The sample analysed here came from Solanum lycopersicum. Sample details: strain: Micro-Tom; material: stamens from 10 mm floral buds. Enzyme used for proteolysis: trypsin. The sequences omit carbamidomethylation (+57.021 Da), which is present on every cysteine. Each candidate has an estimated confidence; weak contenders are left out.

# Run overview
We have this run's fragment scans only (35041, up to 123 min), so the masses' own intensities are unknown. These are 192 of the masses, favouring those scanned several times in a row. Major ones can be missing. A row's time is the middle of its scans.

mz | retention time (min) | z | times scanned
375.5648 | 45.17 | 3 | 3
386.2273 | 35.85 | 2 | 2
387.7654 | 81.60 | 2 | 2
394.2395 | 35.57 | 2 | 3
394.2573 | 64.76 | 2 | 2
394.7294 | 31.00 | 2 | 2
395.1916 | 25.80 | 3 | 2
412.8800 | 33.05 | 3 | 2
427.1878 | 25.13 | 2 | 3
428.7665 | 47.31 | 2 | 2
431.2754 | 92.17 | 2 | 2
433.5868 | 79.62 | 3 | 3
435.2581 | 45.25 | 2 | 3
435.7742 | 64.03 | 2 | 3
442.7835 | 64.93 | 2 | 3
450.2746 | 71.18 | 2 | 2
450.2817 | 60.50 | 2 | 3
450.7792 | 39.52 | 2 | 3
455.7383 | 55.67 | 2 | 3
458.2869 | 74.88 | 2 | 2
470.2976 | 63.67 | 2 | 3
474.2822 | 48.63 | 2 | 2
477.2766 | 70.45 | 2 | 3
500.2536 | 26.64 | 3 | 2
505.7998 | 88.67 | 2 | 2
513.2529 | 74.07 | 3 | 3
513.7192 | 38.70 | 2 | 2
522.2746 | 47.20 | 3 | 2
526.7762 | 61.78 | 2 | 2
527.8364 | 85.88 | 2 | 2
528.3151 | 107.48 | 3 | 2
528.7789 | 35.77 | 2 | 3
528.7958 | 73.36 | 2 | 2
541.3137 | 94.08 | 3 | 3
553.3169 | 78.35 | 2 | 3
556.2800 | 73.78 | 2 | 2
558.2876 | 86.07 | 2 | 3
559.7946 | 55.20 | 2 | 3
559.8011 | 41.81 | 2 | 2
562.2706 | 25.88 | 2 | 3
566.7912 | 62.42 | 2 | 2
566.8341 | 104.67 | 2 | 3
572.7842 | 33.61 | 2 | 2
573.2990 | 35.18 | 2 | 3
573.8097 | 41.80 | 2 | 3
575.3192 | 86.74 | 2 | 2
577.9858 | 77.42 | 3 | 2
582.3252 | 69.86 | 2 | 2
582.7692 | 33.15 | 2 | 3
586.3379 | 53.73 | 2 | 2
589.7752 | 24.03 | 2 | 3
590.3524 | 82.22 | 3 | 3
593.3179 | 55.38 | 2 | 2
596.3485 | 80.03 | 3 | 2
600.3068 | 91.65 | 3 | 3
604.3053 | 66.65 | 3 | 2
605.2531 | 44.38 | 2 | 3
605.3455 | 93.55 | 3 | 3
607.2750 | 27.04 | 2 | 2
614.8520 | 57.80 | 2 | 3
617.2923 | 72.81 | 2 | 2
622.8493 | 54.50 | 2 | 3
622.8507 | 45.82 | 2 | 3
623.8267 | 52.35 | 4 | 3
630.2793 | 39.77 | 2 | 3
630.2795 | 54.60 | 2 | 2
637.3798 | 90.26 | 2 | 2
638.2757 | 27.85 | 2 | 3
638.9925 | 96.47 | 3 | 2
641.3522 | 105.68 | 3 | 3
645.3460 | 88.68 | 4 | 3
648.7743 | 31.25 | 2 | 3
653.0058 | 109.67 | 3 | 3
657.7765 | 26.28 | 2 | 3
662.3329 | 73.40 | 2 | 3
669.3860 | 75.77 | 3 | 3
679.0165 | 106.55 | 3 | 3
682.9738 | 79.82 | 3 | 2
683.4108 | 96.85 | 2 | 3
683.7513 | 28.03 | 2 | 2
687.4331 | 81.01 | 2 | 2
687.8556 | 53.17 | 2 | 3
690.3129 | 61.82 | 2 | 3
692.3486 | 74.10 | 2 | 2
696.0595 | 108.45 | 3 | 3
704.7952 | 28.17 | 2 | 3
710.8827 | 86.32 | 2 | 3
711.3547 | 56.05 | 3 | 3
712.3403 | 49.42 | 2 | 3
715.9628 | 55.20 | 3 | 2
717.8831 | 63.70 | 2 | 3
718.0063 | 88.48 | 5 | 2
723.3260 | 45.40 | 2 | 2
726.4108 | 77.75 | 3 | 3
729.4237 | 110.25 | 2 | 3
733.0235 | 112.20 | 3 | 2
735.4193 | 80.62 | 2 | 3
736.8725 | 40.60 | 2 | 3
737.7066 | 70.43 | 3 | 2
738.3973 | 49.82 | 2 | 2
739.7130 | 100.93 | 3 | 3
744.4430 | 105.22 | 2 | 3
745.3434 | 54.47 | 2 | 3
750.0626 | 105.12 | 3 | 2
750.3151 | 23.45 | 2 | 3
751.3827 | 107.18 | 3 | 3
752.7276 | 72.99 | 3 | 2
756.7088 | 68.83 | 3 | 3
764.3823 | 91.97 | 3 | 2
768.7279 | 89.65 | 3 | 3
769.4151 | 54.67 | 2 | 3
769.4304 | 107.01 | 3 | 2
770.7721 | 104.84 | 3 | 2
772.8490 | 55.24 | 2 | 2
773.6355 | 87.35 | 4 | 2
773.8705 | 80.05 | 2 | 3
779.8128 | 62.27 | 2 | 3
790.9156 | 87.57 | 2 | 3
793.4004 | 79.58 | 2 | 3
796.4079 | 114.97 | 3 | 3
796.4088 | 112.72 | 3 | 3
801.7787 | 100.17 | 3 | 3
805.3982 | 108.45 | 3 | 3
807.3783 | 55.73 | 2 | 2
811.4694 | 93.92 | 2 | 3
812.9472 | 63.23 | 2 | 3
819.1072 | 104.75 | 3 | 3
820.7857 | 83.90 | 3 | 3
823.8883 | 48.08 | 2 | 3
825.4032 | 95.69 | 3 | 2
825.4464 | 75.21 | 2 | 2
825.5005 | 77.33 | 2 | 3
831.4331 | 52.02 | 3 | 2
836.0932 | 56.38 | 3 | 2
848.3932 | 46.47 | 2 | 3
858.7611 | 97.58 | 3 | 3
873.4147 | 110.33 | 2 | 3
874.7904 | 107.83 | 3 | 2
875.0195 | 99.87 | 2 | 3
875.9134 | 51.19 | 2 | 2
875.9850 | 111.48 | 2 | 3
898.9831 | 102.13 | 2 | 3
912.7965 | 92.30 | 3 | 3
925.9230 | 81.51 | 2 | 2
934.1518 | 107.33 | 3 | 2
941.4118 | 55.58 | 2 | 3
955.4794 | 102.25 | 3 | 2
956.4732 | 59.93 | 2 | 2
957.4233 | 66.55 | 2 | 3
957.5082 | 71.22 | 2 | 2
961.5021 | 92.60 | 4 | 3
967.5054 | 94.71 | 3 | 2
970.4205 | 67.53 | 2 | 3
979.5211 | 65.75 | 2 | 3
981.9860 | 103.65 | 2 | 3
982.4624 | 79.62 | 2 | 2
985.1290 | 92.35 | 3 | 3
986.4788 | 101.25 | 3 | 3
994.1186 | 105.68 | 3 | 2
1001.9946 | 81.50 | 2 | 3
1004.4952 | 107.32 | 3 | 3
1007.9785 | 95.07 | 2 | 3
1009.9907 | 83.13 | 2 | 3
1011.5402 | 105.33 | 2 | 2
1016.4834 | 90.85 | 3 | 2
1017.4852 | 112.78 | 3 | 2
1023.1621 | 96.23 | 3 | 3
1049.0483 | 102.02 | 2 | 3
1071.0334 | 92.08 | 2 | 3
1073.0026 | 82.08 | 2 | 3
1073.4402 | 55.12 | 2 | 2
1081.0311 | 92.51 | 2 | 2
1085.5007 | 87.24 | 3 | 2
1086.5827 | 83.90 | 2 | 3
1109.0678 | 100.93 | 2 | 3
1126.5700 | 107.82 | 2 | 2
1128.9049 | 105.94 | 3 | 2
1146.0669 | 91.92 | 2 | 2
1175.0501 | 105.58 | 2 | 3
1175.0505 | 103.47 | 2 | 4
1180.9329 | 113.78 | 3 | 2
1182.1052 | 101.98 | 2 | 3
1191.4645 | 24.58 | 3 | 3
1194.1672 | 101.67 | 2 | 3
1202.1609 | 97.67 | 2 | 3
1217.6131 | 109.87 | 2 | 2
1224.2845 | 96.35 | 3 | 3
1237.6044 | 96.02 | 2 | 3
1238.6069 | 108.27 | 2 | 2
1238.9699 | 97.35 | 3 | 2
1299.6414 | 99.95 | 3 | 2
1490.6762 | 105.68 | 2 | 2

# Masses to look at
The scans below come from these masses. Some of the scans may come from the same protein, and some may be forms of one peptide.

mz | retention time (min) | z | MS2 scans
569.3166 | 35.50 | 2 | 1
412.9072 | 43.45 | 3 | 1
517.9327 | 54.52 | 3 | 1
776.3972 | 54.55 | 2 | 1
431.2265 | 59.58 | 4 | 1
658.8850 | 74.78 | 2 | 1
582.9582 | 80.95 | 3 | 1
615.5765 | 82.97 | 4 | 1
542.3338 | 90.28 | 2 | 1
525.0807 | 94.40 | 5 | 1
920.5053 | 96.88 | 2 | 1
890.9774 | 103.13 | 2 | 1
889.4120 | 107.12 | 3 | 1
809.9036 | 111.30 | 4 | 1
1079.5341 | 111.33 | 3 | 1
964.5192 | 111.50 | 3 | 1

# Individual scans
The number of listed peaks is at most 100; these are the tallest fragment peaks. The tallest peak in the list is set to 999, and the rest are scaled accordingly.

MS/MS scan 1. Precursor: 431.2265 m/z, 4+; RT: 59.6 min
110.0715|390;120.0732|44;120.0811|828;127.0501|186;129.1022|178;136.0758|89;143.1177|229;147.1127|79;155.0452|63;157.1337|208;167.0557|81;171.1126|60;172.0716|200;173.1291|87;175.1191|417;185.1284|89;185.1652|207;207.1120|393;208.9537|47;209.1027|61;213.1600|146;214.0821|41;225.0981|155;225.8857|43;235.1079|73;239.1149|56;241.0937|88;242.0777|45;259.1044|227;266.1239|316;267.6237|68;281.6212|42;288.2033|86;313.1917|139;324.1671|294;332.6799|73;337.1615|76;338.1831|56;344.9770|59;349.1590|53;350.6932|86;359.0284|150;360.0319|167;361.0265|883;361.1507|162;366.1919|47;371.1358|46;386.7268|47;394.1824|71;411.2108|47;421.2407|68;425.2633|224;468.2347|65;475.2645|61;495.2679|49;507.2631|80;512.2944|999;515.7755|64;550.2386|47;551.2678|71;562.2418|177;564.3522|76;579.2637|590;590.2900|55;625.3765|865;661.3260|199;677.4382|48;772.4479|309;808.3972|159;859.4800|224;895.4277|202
Best candidate: GAHAGQGLGNSFLSHIR - 99%
Protein: Obg-like ATPase 1 (LOC101266277, A0A3Q7EY39)
Marked peaks:
110.0715 → H immonium
120.0811 → F immonium
143.1177 → int GL-CO
171.1126 → int GL
172.0716 → int GN
175.1191 → y1
207.1120 → int SF-CO
209.1027 → int AH
225.0981 → int SH
235.1079 → int SF
241.0937 → int GNS-H2O
259.1044 → int GNS
266.1239 → b3
281.6212 → b7-NH3++
288.2033 → y2
313.1917 → y5++
337.1615 → b4
338.1831 → int LSH
386.7268 → y6++
394.1824 → b5
421.2407 → y7-H2O++
425.2633 → y3
495.2679 → y4-NH3
507.2631 → y9-NH3++
512.2944 → y4
515.7755 → y9++
551.2678 → a7
562.2418 → b7-NH3
579.2637 → b7
625.3765 → y5
772.4479 → y6
859.4800 → y7

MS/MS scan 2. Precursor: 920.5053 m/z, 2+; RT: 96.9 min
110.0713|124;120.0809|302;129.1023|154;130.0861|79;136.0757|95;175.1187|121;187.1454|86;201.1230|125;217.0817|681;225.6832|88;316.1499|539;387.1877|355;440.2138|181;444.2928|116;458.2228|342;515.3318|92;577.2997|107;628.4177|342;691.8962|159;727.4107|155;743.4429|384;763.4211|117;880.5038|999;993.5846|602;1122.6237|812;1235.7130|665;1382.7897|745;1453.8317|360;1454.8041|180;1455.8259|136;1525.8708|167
Best candidate: SEVAAFLEIHDIAGLVR - 99%
Protein: Obg-like ATPase 1 (LOC101266277, A0A3Q7EY39)
Marked peaks:
110.0713 → H immonium
120.0809 → F immonium
175.1187 → y1
217.0817 → b2
316.1499 → b3
387.1877 → b4
440.2138 → b5-H2O
444.2928 → y4
458.2228 → b5
515.3318 → y5
628.4177 → y6
691.8962 → y12++
727.4107 → y13++
743.4429 → y7
880.5038 → y8
993.5846 → y9
1122.6237 → y10
1235.7130 → y11
1382.7897 → y12
1453.8317 → y13

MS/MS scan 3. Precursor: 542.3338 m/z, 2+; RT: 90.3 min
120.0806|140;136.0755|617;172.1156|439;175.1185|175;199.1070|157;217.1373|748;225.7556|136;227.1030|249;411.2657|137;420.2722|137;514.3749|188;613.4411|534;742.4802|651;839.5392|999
Best candidate: MLPEVLLLR - 99%
Protein: DNA-directed RNA polymerases I and III subunit RPAC1 (LOC101248458, A0A3Q7J4W6)
Marked peaks:
175.1185 → y1
199.1070 → int PE-CO
217.1373 → a2
227.1030 → int PE
411.2657 → y7-H2O++
420.2722 → y7++
514.3749 → y4
613.4411 → y5
742.4802 → y6
839.5392 → y7

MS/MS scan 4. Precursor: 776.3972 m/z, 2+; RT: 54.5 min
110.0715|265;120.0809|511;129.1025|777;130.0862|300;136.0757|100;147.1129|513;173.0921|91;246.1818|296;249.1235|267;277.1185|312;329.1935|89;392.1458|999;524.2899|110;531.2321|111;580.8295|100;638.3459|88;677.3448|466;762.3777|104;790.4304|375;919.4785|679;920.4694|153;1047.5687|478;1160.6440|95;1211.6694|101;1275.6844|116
Best candidate: FEDLKELGSESAVK - 99%
Protein: Obg-like ATPase 1 (LOC101266277, A0A3Q7EY39)
Marked peaks:
120.0809 → F immonium
129.1025 → y1-H2O
130.0862 → y1-NH3
147.1129 → y1
246.1818 → y2
249.1235 → a2
277.1185 → b2
392.1458 → b3
524.2899 → y10++
580.8295 → y11++
638.3459 → y12++
677.3448 → y7
762.3777 → b6
790.4304 → y8
919.4785 → y9
1047.5687 → y10
1160.6440 → y11
1275.6844 → y12

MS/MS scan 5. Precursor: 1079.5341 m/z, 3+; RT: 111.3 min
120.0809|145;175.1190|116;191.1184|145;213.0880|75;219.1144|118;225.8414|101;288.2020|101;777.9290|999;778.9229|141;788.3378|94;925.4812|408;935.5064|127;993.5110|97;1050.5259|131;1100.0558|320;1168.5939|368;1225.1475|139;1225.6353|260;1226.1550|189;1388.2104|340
Best candidate: AFEDPDIIHVDDTVDPVRDLEVISEELR - 90%
Protein: Obg-like ATPase 1 (LOC101266277, A0A3Q7EY39)
Marked peaks:
120.0809 → F immonium
175.1190 → y1
191.1184 → a2
213.0880 → int DP
219.1144 → b2
288.2020 → y2
777.9290 → y13++
788.3378 → b7
935.5064 → y16++
1050.5259 → y18++
1100.0558 → y19++
1168.5939 → y20++
1225.1475 → y21++

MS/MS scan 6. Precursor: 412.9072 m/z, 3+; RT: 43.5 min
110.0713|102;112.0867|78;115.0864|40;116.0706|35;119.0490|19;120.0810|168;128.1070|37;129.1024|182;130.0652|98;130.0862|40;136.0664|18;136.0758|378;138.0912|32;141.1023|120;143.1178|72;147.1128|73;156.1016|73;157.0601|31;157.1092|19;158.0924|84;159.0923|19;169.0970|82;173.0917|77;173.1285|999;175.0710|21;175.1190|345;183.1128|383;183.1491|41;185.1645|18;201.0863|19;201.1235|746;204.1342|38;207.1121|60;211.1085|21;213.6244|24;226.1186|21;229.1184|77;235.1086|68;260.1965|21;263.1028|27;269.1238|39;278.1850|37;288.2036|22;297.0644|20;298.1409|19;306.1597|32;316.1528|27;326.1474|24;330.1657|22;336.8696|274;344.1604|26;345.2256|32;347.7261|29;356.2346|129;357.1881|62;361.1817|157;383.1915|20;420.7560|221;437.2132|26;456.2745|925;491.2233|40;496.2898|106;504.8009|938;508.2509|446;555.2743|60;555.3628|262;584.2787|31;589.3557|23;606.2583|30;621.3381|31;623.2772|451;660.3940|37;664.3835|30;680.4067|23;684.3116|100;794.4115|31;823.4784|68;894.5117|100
Best candidate: EVPAERPILGR - 98%
Protein: Obg-like ATPase 1 (LOC101266277, A0A3Q7EY39)
Marked peaks:
112.0867 → R-NH3 immonium
141.1023 → int PA-CO
157.1092 → y1-H2O
158.0924 → y1-NH3
169.0970 → int PA
173.0917 → int AE-CO
175.1190 → y1
201.0863 → int AE
201.1235 → a2
211.1085 → b2-H2O
229.1184 → b2
278.1850 → y5++
298.1409 → int PAE
336.8696 → y9+++
345.2256 → y3
356.2346 → y6++
357.1881 → int AER
420.7560 → y7++
456.2745 → y8++
496.2898 → y9-NH3++
504.8009 → y9++
555.3628 → y5
823.4784 → y7-NH3
894.5117 → y8-NH3

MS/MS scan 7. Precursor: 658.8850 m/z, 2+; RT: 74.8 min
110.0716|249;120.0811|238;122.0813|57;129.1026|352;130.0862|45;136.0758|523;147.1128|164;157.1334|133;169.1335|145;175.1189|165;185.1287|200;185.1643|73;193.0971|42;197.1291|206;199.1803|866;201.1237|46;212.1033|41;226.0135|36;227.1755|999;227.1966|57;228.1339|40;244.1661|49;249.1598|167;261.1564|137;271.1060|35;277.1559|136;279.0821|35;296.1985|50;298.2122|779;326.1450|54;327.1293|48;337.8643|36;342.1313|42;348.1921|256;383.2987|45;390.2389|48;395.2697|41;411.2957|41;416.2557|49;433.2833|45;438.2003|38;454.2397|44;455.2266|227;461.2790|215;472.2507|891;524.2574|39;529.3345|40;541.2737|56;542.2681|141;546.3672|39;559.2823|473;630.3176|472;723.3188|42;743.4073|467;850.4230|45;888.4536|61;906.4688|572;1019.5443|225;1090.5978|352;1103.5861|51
Best candidate: LLALYLASPNNK - 99%
Protein: Uncharacterized protein (A0A3Q7F1H5)
Marked peaks:
129.1026 → y1-H2O
130.0862 → y1-NH3
136.0758 → Y immonium
147.1128 → y1
157.1334 → int LA-CO
185.1287 → int LA
199.1803 → a2
212.1033 → int PN
227.1755 → b2
249.1598 → int LY-CO
261.1564 → y2
277.1559 → int LY
298.2122 → b3
326.1450 → int PNN
348.1921 → int ALY
383.2987 → a4
390.2389 → int LYL
411.2957 → b4
454.2397 → y4-H2O
455.2266 → y4-NH3
461.2790 → int LALY
472.2507 → y4
541.2737 → y5-H2O
559.2823 → y5
630.3176 → y6
743.4073 → y7
888.4536 → y8-H2O
906.4688 → y8
1019.5443 → y9
1090.5978 → y10

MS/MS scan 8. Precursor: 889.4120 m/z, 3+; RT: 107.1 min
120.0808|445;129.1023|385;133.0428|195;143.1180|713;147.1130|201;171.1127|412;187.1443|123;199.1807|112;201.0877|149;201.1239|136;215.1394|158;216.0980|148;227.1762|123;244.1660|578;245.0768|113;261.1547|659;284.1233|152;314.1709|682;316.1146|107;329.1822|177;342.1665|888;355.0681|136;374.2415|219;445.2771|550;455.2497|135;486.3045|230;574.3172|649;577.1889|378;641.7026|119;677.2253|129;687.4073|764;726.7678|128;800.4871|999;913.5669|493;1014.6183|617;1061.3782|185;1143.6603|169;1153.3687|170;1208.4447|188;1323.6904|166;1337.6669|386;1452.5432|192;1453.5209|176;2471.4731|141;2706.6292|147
Best candidate: AVCCMHMGNFDEAETLLLEALNK - 99%
Protein: Uncharacterized protein (A0A3Q7F1H5)
Marked peaks:
120.0808 → F immonium
129.1023 → y1-H2O
133.0428 → C(cam) immonium
143.1180 → a2
147.1130 → y1
171.1127 → b2
187.1443 → int TL-CO
199.1807 → int LL-CO
201.0877 → int EA
215.1394 → int TL
227.1762 → int LL
245.0768 → int DE
261.1547 → y2
314.1709 → int LEA
316.1146 → int DEA
374.2415 → y3
445.2771 → y4
574.3172 → y5
687.4073 → y6
726.7678 → b12++
800.4871 → y7
913.5669 → y8
1014.6183 → y9
1061.3782 → b9
1143.6603 → y10
1208.4447 → b10

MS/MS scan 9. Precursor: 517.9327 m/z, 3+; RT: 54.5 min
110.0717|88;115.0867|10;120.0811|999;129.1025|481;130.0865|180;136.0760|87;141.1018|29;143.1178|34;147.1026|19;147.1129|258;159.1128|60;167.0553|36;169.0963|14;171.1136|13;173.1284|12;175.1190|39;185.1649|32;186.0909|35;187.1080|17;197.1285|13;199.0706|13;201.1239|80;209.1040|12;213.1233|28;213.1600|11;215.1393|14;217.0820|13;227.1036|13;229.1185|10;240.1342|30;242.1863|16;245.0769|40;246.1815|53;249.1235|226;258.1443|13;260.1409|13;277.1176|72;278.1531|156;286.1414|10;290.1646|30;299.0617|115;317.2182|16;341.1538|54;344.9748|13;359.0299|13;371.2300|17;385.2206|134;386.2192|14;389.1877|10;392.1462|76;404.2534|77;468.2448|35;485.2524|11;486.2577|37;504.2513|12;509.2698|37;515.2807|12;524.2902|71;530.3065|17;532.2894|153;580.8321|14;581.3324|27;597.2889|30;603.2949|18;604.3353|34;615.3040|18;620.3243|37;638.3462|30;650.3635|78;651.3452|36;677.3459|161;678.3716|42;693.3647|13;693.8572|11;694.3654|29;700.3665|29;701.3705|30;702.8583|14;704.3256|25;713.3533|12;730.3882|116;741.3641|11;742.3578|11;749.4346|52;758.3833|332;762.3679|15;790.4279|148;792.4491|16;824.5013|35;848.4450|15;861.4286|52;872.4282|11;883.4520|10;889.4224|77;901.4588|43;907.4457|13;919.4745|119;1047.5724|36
The same neutral mass as scan 4, at another charge and at about the same time. The peaks in common include scan 4's y2, y7, y8, y9, y10, y10++, y11++ and y12++.
Best candidate: FEDLKELGSESAVK - 99%
Protein: Obg-like ATPase 1 (LOC101266277, A0A3Q7EY39)
Marked peaks:
120.0811 → F immonium
129.1025 → y1-H2O
130.0865 → y1-NH3
143.1178 → int LG-CO
147.1129 → y1
159.1128 → y3++
171.1136 → int LG
199.0706 → int SE-H2O
201.1239 → int DL-CO
217.0820 → int SE
229.1185 → int DL
242.1863 → int LK
245.0769 → int ED
246.1815 → y2
249.1235 → a2
258.1443 → y5-H2O++
277.1176 → b2
317.2182 → y3
371.2300 → int LKE
392.1462 → b3
404.2534 → y4
486.2577 → int EDLK
515.2807 → y5-H2O
524.2902 → y10++
580.8321 → y11++
603.2949 → y6-NH3
620.3243 → y6
638.3462 → y12++
677.3459 → y7
693.8572 → y13-H2O++
702.8583 → y13++
762.3679 → b6
790.4279 → y8
901.4588 → y9-H2O
919.4745 → y9
1047.5724 → y10

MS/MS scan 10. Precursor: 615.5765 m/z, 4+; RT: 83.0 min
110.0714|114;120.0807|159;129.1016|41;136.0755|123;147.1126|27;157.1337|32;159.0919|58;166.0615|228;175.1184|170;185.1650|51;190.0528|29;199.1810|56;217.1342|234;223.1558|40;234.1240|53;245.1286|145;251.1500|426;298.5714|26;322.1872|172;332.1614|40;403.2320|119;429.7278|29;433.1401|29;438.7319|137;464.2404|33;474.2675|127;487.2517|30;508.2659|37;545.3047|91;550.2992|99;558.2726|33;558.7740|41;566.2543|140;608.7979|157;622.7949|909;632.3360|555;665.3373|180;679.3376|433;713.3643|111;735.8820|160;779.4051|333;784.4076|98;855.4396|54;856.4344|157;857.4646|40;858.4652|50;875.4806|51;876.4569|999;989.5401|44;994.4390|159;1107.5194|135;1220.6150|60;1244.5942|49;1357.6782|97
Best candidate: IHAWVQEHGGEIIIPFSAAVER - 99%
Protein: Obg-like ATPase 1 (LOC101266277, A0A3Q7EY39)
Marked peaks:
110.0714 → H immonium
120.0807 → F immonium
159.0919 → W immonium
175.1184 → y1
217.1342 → int PF-CO
223.1558 → a2
245.1286 → int PF
251.1500 → b2
322.1872 → b3
332.1614 → int PFS
403.2320 → y3
429.7278 → y8-H2O++
438.7319 → y8++
474.2675 → y4
508.2659 → b4
545.3047 → y5
558.2726 → b10++
558.7740 → b10++ isotope
622.7949 → b11++
632.3360 → y6
679.3376 → b12++
735.8820 → b13++
779.4051 → y7
876.4569 → y8
989.5401 → y9

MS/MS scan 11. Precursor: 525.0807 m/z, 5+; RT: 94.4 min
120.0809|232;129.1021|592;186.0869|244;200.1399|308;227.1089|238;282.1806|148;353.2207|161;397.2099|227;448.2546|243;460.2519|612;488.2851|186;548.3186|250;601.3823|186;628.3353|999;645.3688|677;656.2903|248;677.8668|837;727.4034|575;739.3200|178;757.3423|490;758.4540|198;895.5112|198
Best candidate: DAKDPETLANLVVCSLHLGKPSTR - 90%
Protein: Uncharacterized protein (A0A3Q7F1H5)
Marked peaks:
186.0869 → int AN
200.1399 → int AK
448.2546 → y8++
460.2519 → y4
548.3186 → y10++
628.3353 → y11++
645.3688 → y6
656.2903 → b6
677.8668 → y12++
727.4034 → y13++
739.3200 → b7-H2O
757.3423 → b7
758.4540 → y7
895.5112 → y8

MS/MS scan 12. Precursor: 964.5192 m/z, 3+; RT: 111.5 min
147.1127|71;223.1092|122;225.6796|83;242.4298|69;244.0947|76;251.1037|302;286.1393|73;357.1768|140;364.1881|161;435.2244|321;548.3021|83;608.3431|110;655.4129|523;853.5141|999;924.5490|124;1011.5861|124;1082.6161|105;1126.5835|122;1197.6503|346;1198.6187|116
Best candidate: SYIALSSYQLVINEIDASAPTPLQAVK - 90%
Protein: Uncharacterized protein (A0A3Q7F1H5)
Marked peaks:
147.1127 → y1
223.1092 → a2
244.0947 → int NE
251.1037 → b2
357.1768 → int INE
364.1881 → b3
435.2244 → b4
548.3021 → b5
608.3431 → int PTPLQA
655.4129 → y6
853.5141 → y8
924.5490 → y9
1011.5861 → y10
1082.6161 → y11
1126.5835 → b10
1197.6503 → y12

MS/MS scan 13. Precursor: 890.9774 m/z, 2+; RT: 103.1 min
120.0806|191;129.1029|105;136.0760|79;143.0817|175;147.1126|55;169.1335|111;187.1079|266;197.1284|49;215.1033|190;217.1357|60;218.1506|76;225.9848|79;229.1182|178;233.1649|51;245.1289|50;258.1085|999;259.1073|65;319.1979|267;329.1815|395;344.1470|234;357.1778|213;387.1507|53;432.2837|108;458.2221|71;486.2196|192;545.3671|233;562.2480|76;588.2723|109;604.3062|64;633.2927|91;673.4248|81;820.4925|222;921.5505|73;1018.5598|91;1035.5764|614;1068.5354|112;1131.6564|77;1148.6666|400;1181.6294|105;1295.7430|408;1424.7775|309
Best candidate: AADVEFLNTFQLLTAK - 99%
Protein: Obg-like ATPase 1 (LOC101266277, A0A3Q7EY39)
Marked peaks:
120.0806 → F immonium
129.1029 → y1-H2O
143.0817 → b2
147.1126 → y1
187.1079 → int DV-CO
215.1033 → int DV
218.1506 → y2
229.1182 → int VE
258.1085 → b3
319.1979 → y3
329.1815 → a4
344.1470 → int DVE
357.1778 → b4
432.2837 → y4
458.2221 → a5
486.2196 → b5
545.3671 → y5
633.2927 → b6
673.4248 → y6
820.4925 → y7
921.5505 → y8
1018.5598 → y9-NH3
1035.5764 → y9
1148.6666 → y10
1295.7430 → y11
1424.7775 → y12

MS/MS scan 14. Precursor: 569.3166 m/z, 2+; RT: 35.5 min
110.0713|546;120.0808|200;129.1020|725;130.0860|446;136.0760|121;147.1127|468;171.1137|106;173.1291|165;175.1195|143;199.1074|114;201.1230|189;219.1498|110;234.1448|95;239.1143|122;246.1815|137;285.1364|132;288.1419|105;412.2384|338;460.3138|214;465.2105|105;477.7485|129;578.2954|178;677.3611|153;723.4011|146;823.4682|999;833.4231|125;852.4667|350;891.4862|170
Best candidate: LSNPEHTLVK - 90%
Protein: Uncharacterized protein (A0A3Q7F1H5)
Marked peaks:
110.0713 → H immonium
129.1020 → y1-H2O
130.0860 → y1-NH3
147.1127 → y1
173.1291 → a2
201.1230 → b2
239.1143 → int HT
246.1815 → y2
412.2384 → y7++
460.3138 → y4
465.2105 → int PEHT
578.2954 → int PEHTL
677.3611 → int PEHTLV
823.4682 → y7

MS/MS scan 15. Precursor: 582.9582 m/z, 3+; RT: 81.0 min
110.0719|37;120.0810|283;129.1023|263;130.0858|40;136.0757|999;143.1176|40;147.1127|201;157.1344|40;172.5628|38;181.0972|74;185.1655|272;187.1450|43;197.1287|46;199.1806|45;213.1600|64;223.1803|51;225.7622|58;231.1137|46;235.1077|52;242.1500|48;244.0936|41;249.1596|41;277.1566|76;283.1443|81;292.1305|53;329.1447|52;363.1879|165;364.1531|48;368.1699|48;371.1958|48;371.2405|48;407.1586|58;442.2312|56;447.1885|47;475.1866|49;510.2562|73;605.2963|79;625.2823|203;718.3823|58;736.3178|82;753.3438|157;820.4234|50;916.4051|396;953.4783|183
Best candidate: IQEAYLIYQDFSEK - 99%
Protein: Uncharacterized protein (A0A3Q7F1H5)
Marked peaks:
120.0810 → F immonium
129.1023 → y1-H2O
130.0858 → y1-NH3
136.0757 → Y immonium
147.1127 → y1
235.1077 → int AY
242.1500 → b2
244.0936 → int QD
249.1596 → int YL-CO
277.1566 → int YL
292.1305 → int YQ
329.1447 → int QEA
363.1879 → y3
364.1531 → int EAY
368.1699 → y6-H2O++
371.1958 → b3
407.1586 → int YQD
442.2312 → b4
510.2562 → y4
605.2963 → b5
625.2823 → y5
718.3823 → b6
736.3178 → y6-NH3
753.3438 → y6
916.4051 → y7

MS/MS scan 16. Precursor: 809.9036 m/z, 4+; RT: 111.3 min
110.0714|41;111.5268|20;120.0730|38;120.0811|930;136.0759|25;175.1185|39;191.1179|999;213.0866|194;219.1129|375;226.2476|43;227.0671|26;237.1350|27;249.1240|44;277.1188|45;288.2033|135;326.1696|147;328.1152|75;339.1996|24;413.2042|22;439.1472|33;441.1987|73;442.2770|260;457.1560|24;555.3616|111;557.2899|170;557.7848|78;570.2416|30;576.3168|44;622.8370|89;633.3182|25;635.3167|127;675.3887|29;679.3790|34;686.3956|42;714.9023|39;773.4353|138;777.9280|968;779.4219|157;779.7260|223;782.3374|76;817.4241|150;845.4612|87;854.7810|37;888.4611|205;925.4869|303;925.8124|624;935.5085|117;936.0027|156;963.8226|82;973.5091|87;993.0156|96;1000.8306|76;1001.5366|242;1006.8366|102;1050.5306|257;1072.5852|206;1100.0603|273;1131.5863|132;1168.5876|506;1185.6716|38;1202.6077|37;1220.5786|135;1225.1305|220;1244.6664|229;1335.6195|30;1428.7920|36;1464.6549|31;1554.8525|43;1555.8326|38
The same neutral mass as scan 5, at another charge and at about the same time. Shared peaks include that scan's y1, y2, y13++, y16++, y18++, y19++, y20++ and y21++.
Best candidate: AFEDPDIIHVDDTVDPVRDLEVISEELR - 99%
Protein: Obg-like ATPase 1 (LOC101266277, A0A3Q7EY39)
Marked peaks:
110.0714 → H immonium
120.0811 → F immonium
175.1185 → y1
191.1179 → a2
213.0866 → int DP
219.1129 → b2
237.1350 → int HV
249.1240 → int FE-CO
277.1188 → int FE
288.2033 → y2
326.1696 → int PDI
328.1152 → int DPD
413.2042 → int TVDP
441.1987 → int DPDI
457.1560 → int EDPD
557.2899 → y14+++
576.3168 → int PDIIH
633.3182 → y5
777.9280 → y13++
845.4612 → y7
854.7810 → y22+++
925.4869 → y24+++
935.5085 → y16++
936.0027 → y16++ isotope
963.8226 → y25+++
993.0156 → y17++
1006.8366 → y26+++
1050.5306 → y18++
1100.0603 → y19++
1168.5876 → y20++
1202.6077 → y10
1225.1305 → y21++
1554.8525 → y13
Probable co-eluting peptide: RSVYEPLQTGLIAIDSMIPIGR, charge 3, m/z 810.44; its peaks: y4 442.2770, y5 555.3616, b5 635.3167, y7 773.4353, y8 888.4611, b8 973.5091, y10 1072.5852, b10 1131.5863, y11 1185.6716, b11 1244.6664, b13 1428.7920

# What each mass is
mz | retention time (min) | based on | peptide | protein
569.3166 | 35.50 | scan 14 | LSNPEHTLVK | Uncharacterized protein (A0A3Q7F1H5)
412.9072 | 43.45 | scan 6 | EVPAERPILGR | Obg-like ATPase 1 (A0A3Q7EY39)
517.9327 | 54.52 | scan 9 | FEDLKELGSESAVK | Obg-like ATPase 1 (A0A3Q7EY39)
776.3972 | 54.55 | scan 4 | FEDLKELGSESAVK | Obg-like ATPase 1 (A0A3Q7EY39)
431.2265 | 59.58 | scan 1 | GAHAGQGLGNSFLSHIR | Obg-like ATPase 1 (A0A3Q7EY39)
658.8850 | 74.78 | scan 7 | LLALYLASPNNK | Uncharacterized protein (A0A3Q7F1H5)
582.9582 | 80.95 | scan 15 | IQEAYLIYQDFSEK | Uncharacterized protein (A0A3Q7F1H5)
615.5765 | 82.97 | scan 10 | IHAWVQEHGGEIIIPFSAAVER | Obg-like ATPase 1 (A0A3Q7EY39)
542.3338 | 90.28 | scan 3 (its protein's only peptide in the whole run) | MLPEVLLLR | DNA-directed RNA polymerases I and III subunit RPAC1 (A0A3Q7J4W6) (rests on one peptide)
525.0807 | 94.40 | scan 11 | DAKDPETLANLVVCSLHLGKPSTR | Uncharacterized protein (A0A3Q7F1H5)
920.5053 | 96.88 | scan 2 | SEVAAFLEIHDIAGLVR | Obg-like ATPase 1 (A0A3Q7EY39)
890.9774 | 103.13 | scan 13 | AADVEFLNTFQLLTAK | Obg-like ATPase 1 (A0A3Q7EY39)
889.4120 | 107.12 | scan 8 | AVCCMHMGNFDEAETLLLEALNK | Uncharacterized protein (A0A3Q7F1H5)
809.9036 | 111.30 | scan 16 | AFEDPDIIHVDDTVDPVRDLEVISEELR | Obg-like ATPase 1 (A0A3Q7EY39)
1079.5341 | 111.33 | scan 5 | AFEDPDIIHVDDTVDPVRDLEVISEELR | Obg-like ATPase 1 (A0A3Q7EY39)
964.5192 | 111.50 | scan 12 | SYIALSSYQLVINEIDASAPTPLQAVK | Uncharacterized protein (A0A3Q7F1H5)

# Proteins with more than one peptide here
- Scans 1, 2, 4, 5, 6, 9, 10, 13 and 16: 7 peptides of Obg-like ATPase 1 (LOC101266277, A0A3Q7EY39). These scans cover residues 10-20, 84-117, 128-155, 208-223, 247-268 and 349-362 of its 394 residues.
- Scans 7, 8, 11, 12, 14 and 15: 6 peptides of Uncharacterized protein (A0A3Q7F1H5). These scans cover residues 504-542, 586-599, 611-657 and 664-673 of its 690 residues.